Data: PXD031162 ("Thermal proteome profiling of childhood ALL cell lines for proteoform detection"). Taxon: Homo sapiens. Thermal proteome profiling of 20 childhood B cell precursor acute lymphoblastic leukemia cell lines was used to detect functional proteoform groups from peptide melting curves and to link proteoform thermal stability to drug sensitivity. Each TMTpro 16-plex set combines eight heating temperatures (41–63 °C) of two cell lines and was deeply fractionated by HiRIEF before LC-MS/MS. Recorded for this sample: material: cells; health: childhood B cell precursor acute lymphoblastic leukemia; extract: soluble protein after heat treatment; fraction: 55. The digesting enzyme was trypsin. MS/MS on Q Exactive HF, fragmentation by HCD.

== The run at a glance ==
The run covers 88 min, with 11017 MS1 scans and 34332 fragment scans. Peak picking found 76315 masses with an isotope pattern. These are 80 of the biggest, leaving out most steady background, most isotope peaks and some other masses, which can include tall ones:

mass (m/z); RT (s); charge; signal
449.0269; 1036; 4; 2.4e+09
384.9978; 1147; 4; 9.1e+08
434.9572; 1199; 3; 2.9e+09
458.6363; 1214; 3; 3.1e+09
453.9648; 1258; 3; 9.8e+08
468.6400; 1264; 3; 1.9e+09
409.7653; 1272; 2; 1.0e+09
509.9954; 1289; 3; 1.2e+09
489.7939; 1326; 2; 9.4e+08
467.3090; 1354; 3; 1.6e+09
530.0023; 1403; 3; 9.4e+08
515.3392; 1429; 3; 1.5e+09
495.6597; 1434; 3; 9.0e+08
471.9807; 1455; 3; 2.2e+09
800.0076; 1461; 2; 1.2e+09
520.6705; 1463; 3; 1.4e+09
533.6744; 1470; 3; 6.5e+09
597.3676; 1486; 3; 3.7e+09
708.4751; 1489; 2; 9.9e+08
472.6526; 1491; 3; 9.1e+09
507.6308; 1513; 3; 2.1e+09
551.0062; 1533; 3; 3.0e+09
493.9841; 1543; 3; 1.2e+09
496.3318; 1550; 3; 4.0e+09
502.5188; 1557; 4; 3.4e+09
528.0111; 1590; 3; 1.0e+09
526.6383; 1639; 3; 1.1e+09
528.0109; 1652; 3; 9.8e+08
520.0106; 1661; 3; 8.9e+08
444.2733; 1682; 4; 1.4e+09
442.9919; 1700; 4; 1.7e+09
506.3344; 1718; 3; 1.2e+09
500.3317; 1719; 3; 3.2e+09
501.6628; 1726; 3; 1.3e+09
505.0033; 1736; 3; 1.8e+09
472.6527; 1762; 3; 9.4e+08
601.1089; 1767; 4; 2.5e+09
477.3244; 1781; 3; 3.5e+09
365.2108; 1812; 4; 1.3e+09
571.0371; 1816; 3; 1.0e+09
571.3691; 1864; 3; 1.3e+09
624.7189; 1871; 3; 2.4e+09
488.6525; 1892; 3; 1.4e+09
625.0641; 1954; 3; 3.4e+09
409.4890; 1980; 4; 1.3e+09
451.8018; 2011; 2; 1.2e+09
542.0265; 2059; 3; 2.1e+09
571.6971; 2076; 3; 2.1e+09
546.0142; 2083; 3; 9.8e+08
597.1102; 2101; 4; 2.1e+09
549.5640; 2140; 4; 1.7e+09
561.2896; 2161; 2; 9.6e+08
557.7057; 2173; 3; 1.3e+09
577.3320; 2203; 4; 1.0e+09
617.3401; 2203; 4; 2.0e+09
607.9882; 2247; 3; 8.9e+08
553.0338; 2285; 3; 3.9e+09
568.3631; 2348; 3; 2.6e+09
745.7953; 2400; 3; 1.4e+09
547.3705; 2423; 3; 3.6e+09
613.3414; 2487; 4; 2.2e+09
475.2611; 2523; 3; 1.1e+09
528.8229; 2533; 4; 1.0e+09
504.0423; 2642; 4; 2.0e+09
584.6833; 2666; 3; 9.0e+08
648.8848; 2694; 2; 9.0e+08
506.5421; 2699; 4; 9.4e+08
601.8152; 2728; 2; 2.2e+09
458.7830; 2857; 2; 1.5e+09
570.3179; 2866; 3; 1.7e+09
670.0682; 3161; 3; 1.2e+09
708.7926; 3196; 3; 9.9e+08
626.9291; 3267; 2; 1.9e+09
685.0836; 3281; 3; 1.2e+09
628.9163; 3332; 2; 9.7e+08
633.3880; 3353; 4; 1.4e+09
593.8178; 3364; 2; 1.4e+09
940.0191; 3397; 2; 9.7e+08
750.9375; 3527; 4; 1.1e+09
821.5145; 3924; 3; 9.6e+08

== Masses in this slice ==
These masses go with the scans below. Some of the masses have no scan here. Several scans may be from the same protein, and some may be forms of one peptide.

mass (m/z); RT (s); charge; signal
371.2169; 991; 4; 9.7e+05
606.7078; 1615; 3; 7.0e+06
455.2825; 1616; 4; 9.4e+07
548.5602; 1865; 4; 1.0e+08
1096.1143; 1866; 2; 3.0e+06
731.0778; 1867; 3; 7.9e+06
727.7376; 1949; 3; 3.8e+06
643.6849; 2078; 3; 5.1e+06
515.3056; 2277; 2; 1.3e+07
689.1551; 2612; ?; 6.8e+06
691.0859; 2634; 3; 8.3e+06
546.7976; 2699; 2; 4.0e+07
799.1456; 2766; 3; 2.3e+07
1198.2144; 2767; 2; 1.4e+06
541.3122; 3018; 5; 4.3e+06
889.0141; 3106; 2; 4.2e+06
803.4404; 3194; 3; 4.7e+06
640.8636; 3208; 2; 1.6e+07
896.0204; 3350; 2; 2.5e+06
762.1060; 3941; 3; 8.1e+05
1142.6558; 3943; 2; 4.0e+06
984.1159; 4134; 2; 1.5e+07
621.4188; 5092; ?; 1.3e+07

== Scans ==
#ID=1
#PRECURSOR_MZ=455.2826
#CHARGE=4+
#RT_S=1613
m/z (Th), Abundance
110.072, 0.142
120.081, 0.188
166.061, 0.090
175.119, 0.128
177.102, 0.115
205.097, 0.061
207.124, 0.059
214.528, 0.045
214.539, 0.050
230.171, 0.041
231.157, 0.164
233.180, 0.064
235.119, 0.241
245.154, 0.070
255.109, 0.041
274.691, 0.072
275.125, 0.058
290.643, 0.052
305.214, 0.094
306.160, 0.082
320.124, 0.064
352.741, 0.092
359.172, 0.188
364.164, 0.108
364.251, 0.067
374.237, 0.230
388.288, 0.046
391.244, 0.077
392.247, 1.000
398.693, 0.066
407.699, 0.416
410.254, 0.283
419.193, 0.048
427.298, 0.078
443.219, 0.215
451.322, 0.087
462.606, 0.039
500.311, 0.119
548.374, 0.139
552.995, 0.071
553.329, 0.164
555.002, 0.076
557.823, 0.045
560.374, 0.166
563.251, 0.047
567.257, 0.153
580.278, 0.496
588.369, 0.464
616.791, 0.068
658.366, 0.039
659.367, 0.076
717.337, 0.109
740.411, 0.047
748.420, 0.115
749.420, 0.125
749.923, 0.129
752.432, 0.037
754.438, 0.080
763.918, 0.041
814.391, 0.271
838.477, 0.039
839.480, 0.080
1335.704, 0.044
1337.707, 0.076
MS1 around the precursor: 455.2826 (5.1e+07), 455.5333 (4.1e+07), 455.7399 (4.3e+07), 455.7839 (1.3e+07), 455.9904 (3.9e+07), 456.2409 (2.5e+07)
Interpretation: [+304.2071]-K[+304.2071]FDDRPK[+304.2071]
Probability: 90%
From: FMR1-interacting protein NUFIP2 (NUFIP2, Q7Z417)
Fragment annotation: [(410.254, "y4++"), (120.081, "immonium F"), (548.374, "y2+"), (500.311, "b3++"), (305.214, "intact tag"), (352.741, "y3++"), (451.322, "y1+"), (274.691, "y2++"), (557.823, "b4++")]

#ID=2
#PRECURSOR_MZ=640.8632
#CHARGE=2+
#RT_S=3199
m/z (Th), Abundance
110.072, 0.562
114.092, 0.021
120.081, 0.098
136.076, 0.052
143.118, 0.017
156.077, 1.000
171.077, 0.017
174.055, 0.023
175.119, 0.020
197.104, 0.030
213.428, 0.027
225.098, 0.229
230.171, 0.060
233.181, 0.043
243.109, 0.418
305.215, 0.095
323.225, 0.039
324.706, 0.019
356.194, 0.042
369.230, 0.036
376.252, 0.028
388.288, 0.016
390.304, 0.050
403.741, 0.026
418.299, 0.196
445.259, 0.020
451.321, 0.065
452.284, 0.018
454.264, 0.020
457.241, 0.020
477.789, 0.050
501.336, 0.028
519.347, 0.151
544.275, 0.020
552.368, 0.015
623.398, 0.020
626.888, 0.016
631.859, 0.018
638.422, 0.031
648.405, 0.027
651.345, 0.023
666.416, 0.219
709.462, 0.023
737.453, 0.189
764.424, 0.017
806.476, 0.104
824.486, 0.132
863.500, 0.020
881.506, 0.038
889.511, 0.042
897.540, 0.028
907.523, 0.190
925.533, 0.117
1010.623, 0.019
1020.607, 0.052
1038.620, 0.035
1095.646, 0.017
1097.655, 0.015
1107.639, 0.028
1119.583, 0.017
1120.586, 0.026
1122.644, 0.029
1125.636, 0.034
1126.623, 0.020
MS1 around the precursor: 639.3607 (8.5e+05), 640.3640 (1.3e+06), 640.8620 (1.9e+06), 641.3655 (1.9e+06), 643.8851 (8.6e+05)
Interpretation: [+304.2071]-LTFASTLSH
Probability: 99%
From: DNA-directed RNA polymerase II subunit RPB2 (POLR2B, P30876)
Fragment annotation: [(156.077, "y1+"), (110.072, "immonium H"), (243.109, "y2+"), (225.098, "y2-H2O+"), (666.416, "b3+"), (418.299, "b1+"), (907.523, "b6-H2O+"), (737.453, "b4+"), (519.347, "b2+"), (824.486, "b5+"), (925.533, "b6+"), (806.476, "b5-H2O+"), (120.081, "immonium F"), (305.215, "intact tag"), (1020.607, "b7-H2O+"), (390.304, "a1+"), (356.194, "y3+"), (1038.620, "b7+"), (638.422, "a3+"), (897.540, "a6+"), (501.336, "b2-H2O+"), (1107.639, "b8-H2O+"), (648.405, "b3-H2O+"), (709.462, "a4+"), (544.275, "y5+"), (457.241, "y4+"), (1010.623, "a7+"), (631.859, "prec-H2O++")]

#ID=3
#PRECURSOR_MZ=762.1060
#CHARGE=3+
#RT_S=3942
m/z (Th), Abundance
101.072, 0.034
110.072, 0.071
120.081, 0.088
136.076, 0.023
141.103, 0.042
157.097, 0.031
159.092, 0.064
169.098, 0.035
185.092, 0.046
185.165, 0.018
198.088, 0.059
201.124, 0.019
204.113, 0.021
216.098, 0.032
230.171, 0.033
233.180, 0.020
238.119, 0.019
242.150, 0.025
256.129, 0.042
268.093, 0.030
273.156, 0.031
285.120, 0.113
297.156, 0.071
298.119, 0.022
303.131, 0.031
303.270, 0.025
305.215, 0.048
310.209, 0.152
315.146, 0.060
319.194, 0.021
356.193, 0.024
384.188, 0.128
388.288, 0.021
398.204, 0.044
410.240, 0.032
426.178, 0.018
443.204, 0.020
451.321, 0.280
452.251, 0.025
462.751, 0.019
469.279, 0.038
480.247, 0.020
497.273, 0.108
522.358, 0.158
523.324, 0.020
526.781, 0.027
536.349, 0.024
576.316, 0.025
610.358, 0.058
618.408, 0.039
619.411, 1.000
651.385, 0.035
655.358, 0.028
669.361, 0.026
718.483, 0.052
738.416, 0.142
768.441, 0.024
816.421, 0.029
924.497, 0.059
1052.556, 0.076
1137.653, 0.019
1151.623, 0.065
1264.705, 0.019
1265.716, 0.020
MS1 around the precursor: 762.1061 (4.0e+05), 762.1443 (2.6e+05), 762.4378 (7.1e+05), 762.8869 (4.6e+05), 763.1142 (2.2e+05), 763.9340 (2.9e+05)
Interpretation: SPAQILQWQVLSNTVPAK[+304.2071]
Probability: 99%
From: Kappa-casein (CSN3, P02668, Bos taurus), a common contaminant
Fragment annotation: [(619.411, "y3+"), (451.321, "y1+"), (522.358, "y2+"), (310.209, "y3++"), (738.416, "b7+"), (384.188, "b4+"), (285.120, "int SNT-H2O"), (497.273, "b5+"), (1052.556, "b9+"), (297.156, "int PAQ"), (1151.623, "b10+"), (159.092, "immonium W"), (315.146, "int QW"), (924.497, "b8+"), (198.088, "int NT-H2O"), (610.358, "b6+"), (718.483, "y4+"), (305.215, "intact tag"), (185.092, "b2+"), (141.103, "int PA-CO"), (256.129, "b3+"), (469.279, "a5+"), (651.385, "int PAQILQ"), (169.098, "int PA"), (101.072, "immonium Q"), (216.098, "int NT"), (410.240, "int PAQI"), (303.131, "int SNT"), (157.097, "a2+"), (242.150, "int QI"), (356.193, "a4+"), (480.247, "b5-NH3+"), (1265.716, "b11+ isotope"), (443.204, "int QWQ"), (523.324, "int PAQIL"), (1264.705, "b11+"), (238.119, "b3-H2O+"), (201.124, "int LS")]

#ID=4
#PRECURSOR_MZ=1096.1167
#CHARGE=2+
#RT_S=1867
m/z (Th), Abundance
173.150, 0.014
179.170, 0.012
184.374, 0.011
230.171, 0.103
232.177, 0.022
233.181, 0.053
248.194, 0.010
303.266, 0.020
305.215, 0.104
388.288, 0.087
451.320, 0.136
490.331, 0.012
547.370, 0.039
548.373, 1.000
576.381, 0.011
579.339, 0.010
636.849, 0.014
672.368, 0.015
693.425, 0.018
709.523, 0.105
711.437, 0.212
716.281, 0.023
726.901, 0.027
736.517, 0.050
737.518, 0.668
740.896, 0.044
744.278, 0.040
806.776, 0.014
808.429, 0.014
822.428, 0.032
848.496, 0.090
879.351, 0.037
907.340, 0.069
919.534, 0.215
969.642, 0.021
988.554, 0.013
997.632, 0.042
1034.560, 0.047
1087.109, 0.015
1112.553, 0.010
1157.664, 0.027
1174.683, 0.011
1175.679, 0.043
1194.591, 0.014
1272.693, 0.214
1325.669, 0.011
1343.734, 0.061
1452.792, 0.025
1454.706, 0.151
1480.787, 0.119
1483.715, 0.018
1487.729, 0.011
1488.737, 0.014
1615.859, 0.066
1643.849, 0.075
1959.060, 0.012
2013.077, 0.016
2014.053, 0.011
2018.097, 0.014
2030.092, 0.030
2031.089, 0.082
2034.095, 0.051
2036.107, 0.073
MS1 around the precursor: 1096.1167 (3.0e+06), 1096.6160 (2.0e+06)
Interpretation: [+304.2071]-K[+304.2071]PYC[+57.0215]N[+0.9840]AHYPK[+304.2071]
Probability: 99%
From: LIM and SH3 domain protein 1 (LASP1, Q14847) (or a close relative)
Fragment annotation: [(548.373, "y2+"), (737.518, "b1+"), (919.534, "y5+"), (1272.693, "b5+"), (711.437, "y3+"), (1454.706, "y9+"), (451.320, "y1+"), (1480.787, "b7+"), (709.523, "a1+"), (305.215, "intact tag"), (848.496, "y4+"), (1643.849, "b8+"), (1615.859, "a8+"), (1343.734, "b6+"), (1034.560, "y6+"), (740.896, "b7++"), (997.632, "b3+"), (744.278, "int PYC[+57.0215]N[+0.9840]AH"), (822.428, "b8++"), (1157.664, "b4+"), (1452.792, "a7+"), (969.642, "a3+"), (693.425, "y3-H2O+"), (672.368, "b6++"), (1087.109, "prec-H2O++"), (636.849, "b5++"), (1194.591, "y7+")]

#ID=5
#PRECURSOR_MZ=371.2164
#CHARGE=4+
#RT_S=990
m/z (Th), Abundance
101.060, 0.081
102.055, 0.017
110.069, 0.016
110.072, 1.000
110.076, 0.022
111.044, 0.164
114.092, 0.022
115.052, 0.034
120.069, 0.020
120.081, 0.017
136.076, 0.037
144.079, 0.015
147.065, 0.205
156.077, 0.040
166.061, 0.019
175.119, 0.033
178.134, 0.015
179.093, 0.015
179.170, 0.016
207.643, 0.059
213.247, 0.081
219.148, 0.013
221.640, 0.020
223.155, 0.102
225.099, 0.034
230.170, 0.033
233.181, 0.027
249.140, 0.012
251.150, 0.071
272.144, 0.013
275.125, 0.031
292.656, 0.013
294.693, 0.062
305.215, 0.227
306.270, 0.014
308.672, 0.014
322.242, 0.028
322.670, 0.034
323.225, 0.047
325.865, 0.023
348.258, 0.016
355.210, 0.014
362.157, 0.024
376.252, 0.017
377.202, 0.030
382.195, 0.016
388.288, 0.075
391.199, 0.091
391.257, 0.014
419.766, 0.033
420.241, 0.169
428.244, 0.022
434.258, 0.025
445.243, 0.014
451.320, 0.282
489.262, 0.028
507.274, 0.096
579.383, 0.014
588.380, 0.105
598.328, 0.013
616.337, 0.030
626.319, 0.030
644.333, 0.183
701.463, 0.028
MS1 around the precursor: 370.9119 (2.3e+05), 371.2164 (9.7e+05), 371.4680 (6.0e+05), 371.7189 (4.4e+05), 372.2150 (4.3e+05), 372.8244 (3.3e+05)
Interpretation: [+304.2071]-N[+0.9840]SHHIHK[+304.2071]
Probability: 99%
From: Wings apart-like protein homolog (WAPL, Q7Z5K2)
Fragment annotation: [(110.072, "immonium H"), (451.320, "y1+"), (305.215, "intact tag"), (644.333, "b3+"), (420.241, "b1+"), (588.380, "y2+"), (223.155, "int HI-CO"), (507.274, "b2+"), (391.199, "b4++"), (251.150, "int HI"), (294.693, "y2++"), (225.099, "int SH"), (322.670, "b3++"), (419.766, "y4++"), (275.125, "int HH"), (626.319, "b3-H2O+"), (616.337, "a3+"), (489.262, "b2-H2O+"), (701.463, "y3+"), (362.157, "int SHH"), (325.865, "y5+++"), (382.195, "b4-H2O++")]

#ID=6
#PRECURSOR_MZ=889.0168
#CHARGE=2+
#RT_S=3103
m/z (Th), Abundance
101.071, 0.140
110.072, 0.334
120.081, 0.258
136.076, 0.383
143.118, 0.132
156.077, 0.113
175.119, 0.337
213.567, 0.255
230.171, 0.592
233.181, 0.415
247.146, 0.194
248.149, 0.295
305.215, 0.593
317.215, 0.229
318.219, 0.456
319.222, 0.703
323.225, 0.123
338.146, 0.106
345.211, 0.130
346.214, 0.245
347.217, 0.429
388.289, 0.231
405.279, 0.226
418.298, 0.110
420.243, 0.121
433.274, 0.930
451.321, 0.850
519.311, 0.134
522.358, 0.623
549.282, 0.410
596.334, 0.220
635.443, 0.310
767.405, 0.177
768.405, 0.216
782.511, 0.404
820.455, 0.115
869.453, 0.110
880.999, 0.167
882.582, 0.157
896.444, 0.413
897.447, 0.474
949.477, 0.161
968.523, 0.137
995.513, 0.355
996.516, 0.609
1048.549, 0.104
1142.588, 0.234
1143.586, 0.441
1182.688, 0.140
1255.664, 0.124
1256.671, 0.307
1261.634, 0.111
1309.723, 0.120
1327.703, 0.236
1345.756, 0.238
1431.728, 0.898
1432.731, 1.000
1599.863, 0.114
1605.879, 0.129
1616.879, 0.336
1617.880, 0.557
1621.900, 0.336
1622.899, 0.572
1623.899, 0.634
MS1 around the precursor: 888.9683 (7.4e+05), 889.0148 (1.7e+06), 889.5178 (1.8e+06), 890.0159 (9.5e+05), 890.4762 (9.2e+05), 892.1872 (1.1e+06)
Interpretation: [+304.2071]-QYGNEVFLAK[+304.2071]
Probability: 99%
From: T-complex protein 1 subunit theta (CCT8, P50990)
Fragment annotation: [(433.274, "b1+"), (451.321, "y1+"), (522.358, "y2+"), (305.215, "intact tag"), (896.444, "b5+"), (782.511, "y4+"), (136.076, "immonium Y"), (995.513, "b6+"), (635.443, "y3+"), (120.081, "immonium F"), (1142.588, "b7+"), (405.279, "a1+"), (596.334, "b2+"), (767.405, "b4+"), (101.071, "immonium Q"), (1255.664, "b8+")]

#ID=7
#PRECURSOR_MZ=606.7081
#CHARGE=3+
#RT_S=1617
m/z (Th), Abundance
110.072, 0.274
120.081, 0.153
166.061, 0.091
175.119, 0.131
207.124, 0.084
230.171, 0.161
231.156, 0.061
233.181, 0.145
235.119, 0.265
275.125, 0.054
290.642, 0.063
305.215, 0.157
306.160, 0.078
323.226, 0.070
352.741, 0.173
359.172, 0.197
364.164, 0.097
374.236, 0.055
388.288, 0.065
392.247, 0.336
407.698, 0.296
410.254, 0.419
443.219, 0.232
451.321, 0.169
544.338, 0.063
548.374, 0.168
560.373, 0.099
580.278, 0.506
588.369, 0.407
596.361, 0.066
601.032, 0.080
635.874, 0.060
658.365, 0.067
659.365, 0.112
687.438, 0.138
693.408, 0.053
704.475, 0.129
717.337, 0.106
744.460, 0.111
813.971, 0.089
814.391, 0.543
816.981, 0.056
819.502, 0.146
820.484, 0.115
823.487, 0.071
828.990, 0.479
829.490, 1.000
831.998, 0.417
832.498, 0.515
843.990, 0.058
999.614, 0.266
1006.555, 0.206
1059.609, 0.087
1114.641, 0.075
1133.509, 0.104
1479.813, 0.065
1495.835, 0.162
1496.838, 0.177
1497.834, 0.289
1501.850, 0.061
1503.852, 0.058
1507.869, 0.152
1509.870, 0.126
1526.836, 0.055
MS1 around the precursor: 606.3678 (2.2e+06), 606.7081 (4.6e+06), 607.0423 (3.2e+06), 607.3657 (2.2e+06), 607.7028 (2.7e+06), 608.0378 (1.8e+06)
The same neutral mass as scan 1, in a different charge state and at about the same time. Shared peaks include that scan's y1+, y2+, y3++ and y4++.
Interpretation: [+304.2071]-K[+304.2071]FDDRPK[+304.2071]
Probability: 95%
From: FMR1-interacting protein NUFIP2 (NUFIP2, Q7Z417)
Fragment annotation: [(410.254, "y4++"), (999.614, "b3+"), (352.741, "y3++"), (451.321, "y1+"), (548.374, "y2+"), (305.215, "intact tag"), (120.081, "immonium F"), (819.502, "y4+"), (704.475, "y3+"), (601.032, "prec-NH3+++"), (1114.641, "b4+"), (635.874, "b5++")]
Probable co-eluting peptide: [+304.2071]-SPVVGFDPHHHMR [z=3] - y1+ 175.119, y2+ 306.160, y3+ 443.219, y4+ 580.278, b3+ 588.369, b4+ 687.438, y5+ 717.337, b5+ 744.460, y6+ 814.391, b7+ 1006.555, y9+ 1133.509

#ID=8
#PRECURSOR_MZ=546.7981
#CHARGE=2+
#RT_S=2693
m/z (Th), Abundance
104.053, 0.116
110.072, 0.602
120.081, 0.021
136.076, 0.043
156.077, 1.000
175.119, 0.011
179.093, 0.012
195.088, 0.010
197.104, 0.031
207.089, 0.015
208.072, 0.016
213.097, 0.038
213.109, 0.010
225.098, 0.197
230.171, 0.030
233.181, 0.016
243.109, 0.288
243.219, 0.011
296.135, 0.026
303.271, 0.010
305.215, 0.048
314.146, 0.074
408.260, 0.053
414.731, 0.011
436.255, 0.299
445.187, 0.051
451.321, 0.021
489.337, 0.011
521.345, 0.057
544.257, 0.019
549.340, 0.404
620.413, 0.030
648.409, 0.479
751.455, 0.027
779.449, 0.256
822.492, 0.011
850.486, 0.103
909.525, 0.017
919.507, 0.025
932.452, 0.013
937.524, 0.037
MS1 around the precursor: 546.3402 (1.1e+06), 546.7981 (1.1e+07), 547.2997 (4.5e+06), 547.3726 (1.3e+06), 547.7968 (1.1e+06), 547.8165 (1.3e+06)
Interpretation: [+304.2071]-MIVMASH
Probability: 99%
From: T-complex protein 1 subunit theta (CCT8, P50990)
Fragment annotation: [(156.077, "y1+"), (110.072, "immonium H"), (648.409, "b3+"), (549.340, "b2+"), (436.255, "b1+"), (243.109, "y2+"), (779.449, "b4+"), (225.098, "y2-H2O+"), (104.053, "immonium M"), (850.486, "b5+"), (314.146, "y3+"), (521.345, "a2+"), (408.260, "a1+"), (445.187, "y4+"), (305.215, "intact tag"), (937.524, "b6+"), (620.413, "a3+"), (751.455, "a4+"), (296.135, "y3-H2O+"), (919.507, "b6-H2O+"), (544.257, "y5+"), (909.525, "a6+"), (822.492, "a5+")]

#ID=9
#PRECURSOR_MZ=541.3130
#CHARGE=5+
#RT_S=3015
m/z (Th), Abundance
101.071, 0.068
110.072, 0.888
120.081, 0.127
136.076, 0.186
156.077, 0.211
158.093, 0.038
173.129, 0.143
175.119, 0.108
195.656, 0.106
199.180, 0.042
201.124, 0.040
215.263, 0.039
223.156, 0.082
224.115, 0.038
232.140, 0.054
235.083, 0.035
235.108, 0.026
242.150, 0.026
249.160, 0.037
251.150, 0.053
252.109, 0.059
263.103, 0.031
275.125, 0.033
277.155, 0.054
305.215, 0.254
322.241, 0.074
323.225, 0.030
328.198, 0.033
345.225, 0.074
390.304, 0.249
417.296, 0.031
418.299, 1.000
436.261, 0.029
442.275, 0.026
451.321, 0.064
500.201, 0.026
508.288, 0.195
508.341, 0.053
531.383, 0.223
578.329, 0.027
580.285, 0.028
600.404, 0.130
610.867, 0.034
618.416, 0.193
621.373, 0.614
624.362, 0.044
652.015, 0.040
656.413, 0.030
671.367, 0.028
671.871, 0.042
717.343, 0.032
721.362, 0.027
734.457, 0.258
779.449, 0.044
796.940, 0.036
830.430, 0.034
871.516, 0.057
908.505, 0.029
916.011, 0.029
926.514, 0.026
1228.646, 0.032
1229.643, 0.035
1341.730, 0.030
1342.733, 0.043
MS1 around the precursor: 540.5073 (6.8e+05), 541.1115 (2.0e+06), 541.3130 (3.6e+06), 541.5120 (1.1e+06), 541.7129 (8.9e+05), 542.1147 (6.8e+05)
Interpretation: [+304.2071]-ILSLQNHHIIENNHILYLGR via the M+1 peak
Probability: 99%
From: Protein mono-ADP-ribosyltransferase PARP9 (PARP9, Q8IXQ6)
Fragment annotation: [(418.299, "b1+"), (110.072, "immonium H"), (621.373, "y5+"), (734.457, "y6+"), (305.215, "intact tag"), (390.304, "a1+"), (531.383, "b2+"), (508.288, "y4+"), (618.416, "b3+"), (136.076, "immonium Y"), (173.129, "int LS-CO"), (600.404, "b3-H2O+"), (175.119, "y1+"), (223.156, "int HI-CO"), (345.225, "y3+"), (101.071, "immonium Q"), (252.109, "int NH"), (871.516, "y7+"), (277.155, "int LY"), (232.140, "y2+"), (251.150, "int HI"), (624.362, "b8++"), (1342.733, "y11+ isotope"), (671.871, "y11++ isotope"), (201.124, "int LS"), (158.093, "y1-NH3+"), (224.115, "int NH-CO"), (249.160, "int LY-CO"), (1229.643, "y10+ isotope"), (328.198, "y3-NH3+"), (275.125, "int HH"), (1228.646, "y10+"), (1341.730, "y11+"), (916.011, "b13++"), (436.261, "y7++"), (671.367, "y11++"), (242.150, "int LQ")]

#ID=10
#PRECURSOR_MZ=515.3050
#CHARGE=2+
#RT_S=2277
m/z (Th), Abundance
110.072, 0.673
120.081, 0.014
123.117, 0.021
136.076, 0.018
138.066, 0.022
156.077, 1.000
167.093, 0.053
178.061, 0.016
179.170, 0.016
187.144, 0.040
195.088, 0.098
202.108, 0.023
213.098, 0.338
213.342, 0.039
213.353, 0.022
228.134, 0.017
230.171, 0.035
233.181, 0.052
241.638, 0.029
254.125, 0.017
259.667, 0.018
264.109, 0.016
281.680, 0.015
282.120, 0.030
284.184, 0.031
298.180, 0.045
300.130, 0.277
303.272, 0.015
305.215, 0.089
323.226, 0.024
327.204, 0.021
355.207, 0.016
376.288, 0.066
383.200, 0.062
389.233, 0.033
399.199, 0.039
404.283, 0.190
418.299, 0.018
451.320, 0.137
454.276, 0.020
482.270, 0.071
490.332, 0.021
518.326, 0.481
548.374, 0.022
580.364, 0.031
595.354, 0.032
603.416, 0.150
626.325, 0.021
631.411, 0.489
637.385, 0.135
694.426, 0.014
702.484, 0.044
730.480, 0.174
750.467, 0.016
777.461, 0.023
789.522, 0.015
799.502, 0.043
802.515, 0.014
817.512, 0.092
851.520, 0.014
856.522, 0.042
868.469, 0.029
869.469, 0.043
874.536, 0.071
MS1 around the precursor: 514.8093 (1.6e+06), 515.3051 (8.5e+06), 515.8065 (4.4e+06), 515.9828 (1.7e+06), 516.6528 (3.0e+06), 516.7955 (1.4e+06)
Interpretation: [+304.2071]-VNLVSGH
Probability: 99%
From: DDB1- and CUL4-associated factor 7 (DCAF7, P61962)
Fragment annotation: [(156.077, "y1+"), (110.072, "immonium H"), (631.411, "b3+"), (518.326, "b2+"), (213.098, "y2+"), (300.130, "y3+"), (404.283, "b1+"), (730.480, "b4+"), (603.416, "a3+"), (195.088, "y2-H2O+"), (817.512, "b5+"), (305.215, "intact tag"), (874.536, "b6+"), (376.288, "a1+"), (702.484, "a4+"), (799.502, "b5-H2O+"), (856.522, "b6-H2O+"), (399.199, "y4+"), (282.120, "y3-H2O+"), (138.066, "y1-H2O+"), (327.204, "int NLV"), (626.325, "y6+"), (490.332, "a2+"), (228.134, "int NL"), (789.522, "a5+")]

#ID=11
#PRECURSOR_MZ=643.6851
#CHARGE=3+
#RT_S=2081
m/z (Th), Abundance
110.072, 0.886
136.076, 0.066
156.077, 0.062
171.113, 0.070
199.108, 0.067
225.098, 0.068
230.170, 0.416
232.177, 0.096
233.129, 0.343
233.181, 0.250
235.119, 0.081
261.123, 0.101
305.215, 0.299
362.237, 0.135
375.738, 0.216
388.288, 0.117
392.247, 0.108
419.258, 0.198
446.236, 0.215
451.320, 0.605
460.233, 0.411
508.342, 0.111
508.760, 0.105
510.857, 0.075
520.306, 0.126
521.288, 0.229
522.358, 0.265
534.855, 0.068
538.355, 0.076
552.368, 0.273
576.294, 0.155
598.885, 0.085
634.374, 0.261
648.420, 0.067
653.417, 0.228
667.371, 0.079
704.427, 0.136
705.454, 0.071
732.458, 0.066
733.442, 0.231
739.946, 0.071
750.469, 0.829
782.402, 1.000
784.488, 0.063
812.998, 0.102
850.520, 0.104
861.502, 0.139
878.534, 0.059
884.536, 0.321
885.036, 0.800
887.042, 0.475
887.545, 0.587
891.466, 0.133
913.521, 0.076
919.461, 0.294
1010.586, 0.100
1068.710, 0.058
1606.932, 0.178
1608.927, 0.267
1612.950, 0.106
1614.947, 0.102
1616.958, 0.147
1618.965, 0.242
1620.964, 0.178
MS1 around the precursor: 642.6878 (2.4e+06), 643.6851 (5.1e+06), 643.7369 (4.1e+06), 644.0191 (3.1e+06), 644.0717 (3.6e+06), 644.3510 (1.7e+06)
Interpretation: [+304.2071]-NTFDHPYPTTK[+304.2071]
Probability: 99%
From: DDB1- and CUL4-associated factor 7 (DCAF7, P61962)
Fragment annotation: [(782.402, "b4+"), (110.072, "immonium H"), (750.469, "y4+"), (451.320, "y1+"), (460.233, "b5++"), (233.129, "int PY-CO"), (305.215, "intact tag"), (919.461, "b5+"), (552.368, "y2+"), (733.442, "y4-NH3+"), (653.417, "y3+"), (375.738, "y4++"), (419.258, "b1+"), (891.466, "a5+"), (520.306, "b2+"), (508.760, "b6++"), (261.123, "int PY"), (1010.586, "y6+"), (235.119, "int HP"), (667.371, "b3+"), (171.113, "int PT-CO"), (199.108, "int PT"), (136.076, "immonium Y"), (732.458, "y4-H2O+")]

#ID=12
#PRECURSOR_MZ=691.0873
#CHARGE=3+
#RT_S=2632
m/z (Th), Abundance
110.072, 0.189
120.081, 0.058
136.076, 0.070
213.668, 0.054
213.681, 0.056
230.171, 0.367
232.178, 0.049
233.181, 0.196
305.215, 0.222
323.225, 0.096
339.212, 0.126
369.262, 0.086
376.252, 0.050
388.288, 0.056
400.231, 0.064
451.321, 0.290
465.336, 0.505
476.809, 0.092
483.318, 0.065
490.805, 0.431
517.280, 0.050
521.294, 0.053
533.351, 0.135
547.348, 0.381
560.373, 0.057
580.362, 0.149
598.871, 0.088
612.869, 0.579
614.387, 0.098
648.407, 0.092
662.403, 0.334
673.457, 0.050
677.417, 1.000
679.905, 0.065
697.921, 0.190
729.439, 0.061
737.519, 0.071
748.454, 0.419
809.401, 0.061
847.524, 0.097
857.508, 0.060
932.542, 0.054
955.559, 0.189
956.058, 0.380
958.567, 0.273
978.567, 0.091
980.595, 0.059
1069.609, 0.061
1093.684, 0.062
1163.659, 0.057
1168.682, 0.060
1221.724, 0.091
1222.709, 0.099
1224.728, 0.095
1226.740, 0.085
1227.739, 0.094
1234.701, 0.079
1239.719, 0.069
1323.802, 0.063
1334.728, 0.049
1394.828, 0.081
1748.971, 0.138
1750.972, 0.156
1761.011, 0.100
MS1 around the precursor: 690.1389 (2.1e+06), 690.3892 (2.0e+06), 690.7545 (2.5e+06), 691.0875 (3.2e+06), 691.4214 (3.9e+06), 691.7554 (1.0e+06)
Interpretation: unassigned

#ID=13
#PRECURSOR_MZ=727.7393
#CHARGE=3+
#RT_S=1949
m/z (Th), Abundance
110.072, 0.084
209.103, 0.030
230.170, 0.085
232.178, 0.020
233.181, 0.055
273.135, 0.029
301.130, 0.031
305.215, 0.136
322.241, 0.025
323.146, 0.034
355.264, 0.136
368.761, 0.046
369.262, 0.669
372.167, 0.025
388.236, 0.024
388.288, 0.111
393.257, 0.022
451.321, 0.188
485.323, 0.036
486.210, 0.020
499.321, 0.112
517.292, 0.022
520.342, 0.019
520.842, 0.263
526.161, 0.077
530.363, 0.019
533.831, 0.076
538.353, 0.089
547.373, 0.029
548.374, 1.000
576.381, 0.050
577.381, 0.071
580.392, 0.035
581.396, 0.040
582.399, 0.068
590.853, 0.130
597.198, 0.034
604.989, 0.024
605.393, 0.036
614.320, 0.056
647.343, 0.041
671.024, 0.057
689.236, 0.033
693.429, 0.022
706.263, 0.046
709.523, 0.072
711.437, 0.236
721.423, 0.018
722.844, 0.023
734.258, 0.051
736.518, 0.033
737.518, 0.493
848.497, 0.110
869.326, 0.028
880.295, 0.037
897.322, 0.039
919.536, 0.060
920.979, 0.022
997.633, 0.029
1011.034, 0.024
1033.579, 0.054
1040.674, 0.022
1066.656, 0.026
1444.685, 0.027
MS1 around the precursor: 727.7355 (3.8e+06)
Against scan 4, this peptide measures about 10.02 Da lighter. The peaks in common include that scan's b1+, b3+, y1+, y2+, y3+, y4+ and y5+. Shifted by that mass: that scan's y9+ to 1444.685.
Interpretation: [+304.2071]-K[+304.2071]PYC[+47.9847]NAHYPK[+304.2071]
Probability: 90%
From: LIM and SH3 domain protein 1 (LASP1, Q14847) (or a close relative)
Fragment annotation: [(548.374, "y2+"), (369.262, "b1++"), (737.518, "b1+"), (711.437, "y3+"), (451.321, "y1+"), (305.215, "intact tag"), (499.321, "b3++"), (848.497, "y4+"), (110.072, "immonium H"), (526.161, "int PYC[+47.9847]N"), (709.523, "a1+"), (919.536, "y5+"), (1033.579, "y6+"), (734.258, "int PYC[+47.9847]NAH"), (597.198, "int PYC[+47.9847]NA"), (323.146, "int NAH"), (301.130, "int HY"), (209.103, "int AH"), (997.633, "b3+"), (273.135, "int HY-CO"), (1444.685, "y9+"), (372.167, "int AHY"), (722.844, "y9++"), (693.429, "y3-H2O+"), (517.292, "y6++"), (486.210, "int NAHY"), (530.363, "y2-H2O+")]

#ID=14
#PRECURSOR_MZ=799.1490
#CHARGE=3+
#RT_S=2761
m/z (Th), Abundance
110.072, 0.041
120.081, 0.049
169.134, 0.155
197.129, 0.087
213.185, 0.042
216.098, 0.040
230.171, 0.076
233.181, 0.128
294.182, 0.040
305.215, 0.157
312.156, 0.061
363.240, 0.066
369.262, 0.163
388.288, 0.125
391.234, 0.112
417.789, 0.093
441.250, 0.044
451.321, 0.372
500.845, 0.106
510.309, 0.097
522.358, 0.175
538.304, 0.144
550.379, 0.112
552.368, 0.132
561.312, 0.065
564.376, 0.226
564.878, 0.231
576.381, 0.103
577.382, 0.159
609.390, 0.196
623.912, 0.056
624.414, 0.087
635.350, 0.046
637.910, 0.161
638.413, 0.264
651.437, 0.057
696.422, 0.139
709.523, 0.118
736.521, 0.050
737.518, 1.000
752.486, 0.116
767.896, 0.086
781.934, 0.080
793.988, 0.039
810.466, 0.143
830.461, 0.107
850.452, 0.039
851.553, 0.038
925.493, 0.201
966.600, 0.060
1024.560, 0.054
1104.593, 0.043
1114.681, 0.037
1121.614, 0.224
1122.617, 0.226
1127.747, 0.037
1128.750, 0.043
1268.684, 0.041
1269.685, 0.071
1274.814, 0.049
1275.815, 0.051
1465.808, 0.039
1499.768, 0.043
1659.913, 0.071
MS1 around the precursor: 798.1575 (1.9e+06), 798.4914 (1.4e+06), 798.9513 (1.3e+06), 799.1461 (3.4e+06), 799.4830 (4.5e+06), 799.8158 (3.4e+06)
Interpretation: [+304.2071]-K[+304.2071]PPPVFPVDNSSAK[+304.2071]
Probability: 99%
From: FMR1-interacting protein NUFIP2 (NUFIP2, Q7Z417)
Fragment annotation: [(737.518, "b1+"), (451.321, "y1+"), (564.878, "b5++ isotope"), (1122.617, "y8+ isotope"), (564.376, "b5++"), (1121.614, "y8+"), (925.493, "y6+"), (609.390, "y3+"), (522.358, "y2+"), (369.262, "b1++"), (637.910, "b6++"), (305.215, "intact tag"), (169.134, "int PV-CO"), (538.304, "int PPPVF"), (810.466, "y5+"), (696.422, "y4+"), (709.523, "a1+"), (391.234, "int PPPV"), (417.789, "b2++"), (197.129, "int PV"), (561.312, "y8++"), (312.156, "int PVD"), (1024.560, "y7+"), (1275.815, "b6+ isotope"), (1274.814, "b6+"), (120.081, "immonium F"), (441.250, "int PPVF"), (1128.750, "b5+ isotope"), (1104.593, "y8-NH3+"), (1268.684, "y9+"), (294.182, "int PPV"), (1127.747, "b5+")]

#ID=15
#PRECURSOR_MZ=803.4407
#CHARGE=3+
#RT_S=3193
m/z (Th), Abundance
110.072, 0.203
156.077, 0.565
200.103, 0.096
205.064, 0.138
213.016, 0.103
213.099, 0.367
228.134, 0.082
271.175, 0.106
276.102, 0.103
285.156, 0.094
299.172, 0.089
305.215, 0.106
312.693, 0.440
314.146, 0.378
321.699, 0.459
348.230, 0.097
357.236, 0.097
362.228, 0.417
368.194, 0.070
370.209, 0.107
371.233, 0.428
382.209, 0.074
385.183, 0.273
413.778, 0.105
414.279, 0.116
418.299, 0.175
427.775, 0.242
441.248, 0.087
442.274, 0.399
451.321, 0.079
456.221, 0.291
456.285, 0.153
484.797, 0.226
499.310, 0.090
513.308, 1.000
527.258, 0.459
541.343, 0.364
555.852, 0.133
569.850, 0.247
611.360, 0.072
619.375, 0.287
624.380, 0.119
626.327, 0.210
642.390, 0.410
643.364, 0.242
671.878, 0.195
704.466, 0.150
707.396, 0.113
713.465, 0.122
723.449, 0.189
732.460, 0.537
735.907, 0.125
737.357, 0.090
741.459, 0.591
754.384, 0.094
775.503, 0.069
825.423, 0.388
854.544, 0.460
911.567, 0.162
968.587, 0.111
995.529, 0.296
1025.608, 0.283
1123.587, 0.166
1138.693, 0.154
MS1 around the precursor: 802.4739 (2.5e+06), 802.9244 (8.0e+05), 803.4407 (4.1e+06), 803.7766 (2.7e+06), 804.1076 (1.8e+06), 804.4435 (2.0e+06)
Interpretation: [+304.2071]-HVTVIGGGLM[+15.9949]GAGIAQVAAATGH
Probability: 99%
From: Hydroxyacyl-coenzyme A dehydrogenase, mitochondrial (HADH, Q16836)
Fragment annotation: [(513.308, "b8++"), (741.459, "b4+"), (156.077, "y1+"), (854.544, "b5+"), (527.258, "y6+"), (321.699, "b3++"), (312.693, "b3-H2O++"), (371.233, "b4++"), (362.228, "b4-H2O++"), (642.390, "b3+"), (442.274, "b1+"), (825.423, "y9+"), (314.146, "y3+"), (213.099, "y2+"), (541.343, "b2+"), (995.529, "y11+"), (456.221, "y5+"), (1025.608, "b8+"), (385.183, "y4+"), (569.850, "b9++"), (643.364, "b10++"), (427.775, "b5++"), (484.797, "b7++"), (626.327, "y7+"), (110.072, "immonium H"), (671.878, "b11++"), (723.449, "b4-H2O+"), (1123.587, "y13+"), (911.567, "b6+"), (1138.693, "b9+"), (456.285, "b6++"), (205.064, "int M[+15.9949]G"), (735.907, "b13++"), (713.465, "a4+"), (624.380, "b3-H2O+"), (414.279, "a1+"), (707.396, "b12++"), (968.587, "b7+"), (370.209, "int GIAQ"), (271.175, "b2++"), (305.215, "intact tag"), (276.102, "int M[+15.9949]GA"), (200.103, "int AQ"), (754.384, "y8+"), (285.156, "int IGGG"), (737.357, "y8-NH3+"), (299.172, "int AQV"), (228.134, "int QV")]

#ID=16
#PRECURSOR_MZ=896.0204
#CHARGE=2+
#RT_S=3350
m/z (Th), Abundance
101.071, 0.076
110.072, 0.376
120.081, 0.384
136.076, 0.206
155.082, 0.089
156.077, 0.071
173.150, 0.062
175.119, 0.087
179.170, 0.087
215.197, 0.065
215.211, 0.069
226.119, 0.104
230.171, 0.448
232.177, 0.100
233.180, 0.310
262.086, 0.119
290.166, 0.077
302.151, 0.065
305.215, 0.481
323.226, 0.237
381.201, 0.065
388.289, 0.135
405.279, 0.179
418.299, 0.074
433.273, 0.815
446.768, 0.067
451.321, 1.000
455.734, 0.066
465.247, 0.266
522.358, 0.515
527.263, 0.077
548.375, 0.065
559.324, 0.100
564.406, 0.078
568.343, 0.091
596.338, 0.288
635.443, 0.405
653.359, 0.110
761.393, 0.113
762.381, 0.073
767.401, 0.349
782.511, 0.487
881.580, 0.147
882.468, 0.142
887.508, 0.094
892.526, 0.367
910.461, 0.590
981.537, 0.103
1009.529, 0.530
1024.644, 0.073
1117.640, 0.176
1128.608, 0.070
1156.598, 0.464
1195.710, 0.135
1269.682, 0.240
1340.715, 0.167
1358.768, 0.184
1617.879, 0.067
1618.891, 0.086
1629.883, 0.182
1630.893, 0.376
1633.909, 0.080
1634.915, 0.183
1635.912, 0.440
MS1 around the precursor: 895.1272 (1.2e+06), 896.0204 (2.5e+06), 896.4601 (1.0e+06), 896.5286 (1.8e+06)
Compared with scan 6, the neutral mass is about 14.01 Da heavier. Shared peaks include that scan's b1+, b2+, b4+, y1+, y2+, y3+ and y4+. Moved by the same mass: scan 6's b5+ to 910.461, b6+ to 1009.529, b7+ to 1156.598, b8+ to 1269.682.
Interpretation: [+304.2071]-QYGNE[+14.0157]VFLAK[+304.2071]
Probability: 90%
From: T-complex protein 1 subunit theta (CCT8, P50990)
Fragment annotation: [(451.321, "y1+"), (433.273, "b1+"), (910.461, "b5+"), (1009.529, "b6+"), (522.358, "y2+"), (782.511, "y4+"), (305.215, "intact tag"), (1156.598, "b7+"), (635.443, "y3+"), (120.081, "immonium F"), (767.401, "b4+"), (596.338, "b2+"), (1269.682, "b8+"), (136.076, "immonium Y"), (1358.768, "y9+"), (405.279, "a1+"), (1340.715, "b9+"), (881.580, "y5+"), (882.468, "a5+"), (1195.710, "y8+"), (653.359, "b3+"), (981.537, "a6+"), (887.508, "prec-NH3++"), (568.343, "a2+"), (101.071, "immonium Q"), (1024.644, "y6+"), (1128.608, "a7+")]

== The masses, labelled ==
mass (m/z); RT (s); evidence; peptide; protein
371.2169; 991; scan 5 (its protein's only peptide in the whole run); [+304.2071]-N[+0.9840]SHHIHK[+304.2071]; WAPL (rests on one peptide)
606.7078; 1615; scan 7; [+304.2071]-K[+304.2071]FDDRPK[+304.2071]; NUFIP2
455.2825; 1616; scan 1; [+304.2071]-K[+304.2071]FDDRPK[+304.2071]; NUFIP2
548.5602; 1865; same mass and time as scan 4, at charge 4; [+304.2071]-K[+304.2071]PYC[+57.0215]N[+0.9840]AHYPK[+304.2071]; LASP1 (or a close relative)
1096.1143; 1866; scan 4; [+304.2071]-K[+304.2071]PYC[+57.0215]N[+0.9840]AHYPK[+304.2071]; LASP1 (or a close relative)
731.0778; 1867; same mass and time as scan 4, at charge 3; [+304.2071]-K[+304.2071]PYC[+57.0215]N[+0.9840]AHYPK[+304.2071]; LASP1 (or a close relative)
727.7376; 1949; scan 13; [+304.2071]-K[+304.2071]PYC[+47.9847]NAHYPK[+304.2071]; LASP1 (or a close relative)
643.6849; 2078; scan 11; [+304.2071]-NTFDHPYPTTK[+304.2071]; DCAF7
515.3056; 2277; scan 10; [+304.2071]-VNLVSGH; DCAF7
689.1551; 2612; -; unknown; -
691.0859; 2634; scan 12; unknown; -
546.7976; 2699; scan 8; [+304.2071]-MIVMASH; CCT8
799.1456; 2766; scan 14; [+304.2071]-K[+304.2071]PPPVFPVDNSSAK[+304.2071]; NUFIP2
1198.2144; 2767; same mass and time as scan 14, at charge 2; [+304.2071]-K[+304.2071]PPPVFPVDNSSAK[+304.2071]; NUFIP2
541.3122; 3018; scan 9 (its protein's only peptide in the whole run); [+304.2071]-ILSLQNHHIIENNHILYLGR via the M+1 peak; PARP9 (rests on one peptide)
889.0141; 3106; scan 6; [+304.2071]-QYGNEVFLAK[+304.2071]; CCT8
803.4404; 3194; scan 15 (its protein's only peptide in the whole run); [+304.2071]-HVTVIGGGLM[+15.9949]GAGIAQVAAATGH; HADH (rests on one peptide)
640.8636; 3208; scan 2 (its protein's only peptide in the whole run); [+304.2071]-LTFASTLSH; POLR2B (rests on one peptide)
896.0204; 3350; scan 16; [+304.2071]-QYGNE[+14.0157]VFLAK[+304.2071]; CCT8
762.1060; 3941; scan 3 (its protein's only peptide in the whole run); SPAQILQWQVLSNTVPAK[+304.2071]; CSN3 of Bos taurus, a contaminant (rests on one peptide)
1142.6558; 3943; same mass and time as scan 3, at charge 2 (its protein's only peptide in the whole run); SPAQILQWQVLSNTVPAK[+304.2071]; CSN3 of Bos taurus, a contaminant (rests on one peptide)
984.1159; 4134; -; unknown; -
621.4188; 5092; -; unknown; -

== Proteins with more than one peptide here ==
- Scans 1, 7 and 14: 2 peptides of FMR1-interacting protein NUFIP2 (NUFIP2, Q7Z417). These scans cover residues 314-320 and 338-351 of its 695 residues.
- Scans 6, 8 and 16: 2 peptides of T-complex protein 1 subunit theta (CCT8, P50990). These scans cover residues 85-91 and 172-181 of its 548 residues.
- Scans 10 and 11: 2 peptides of DDB1- and CUL4-associated factor 7 (DCAF7, P61962). These scans cover residues 63-73 and 159-165 of its 342 residues.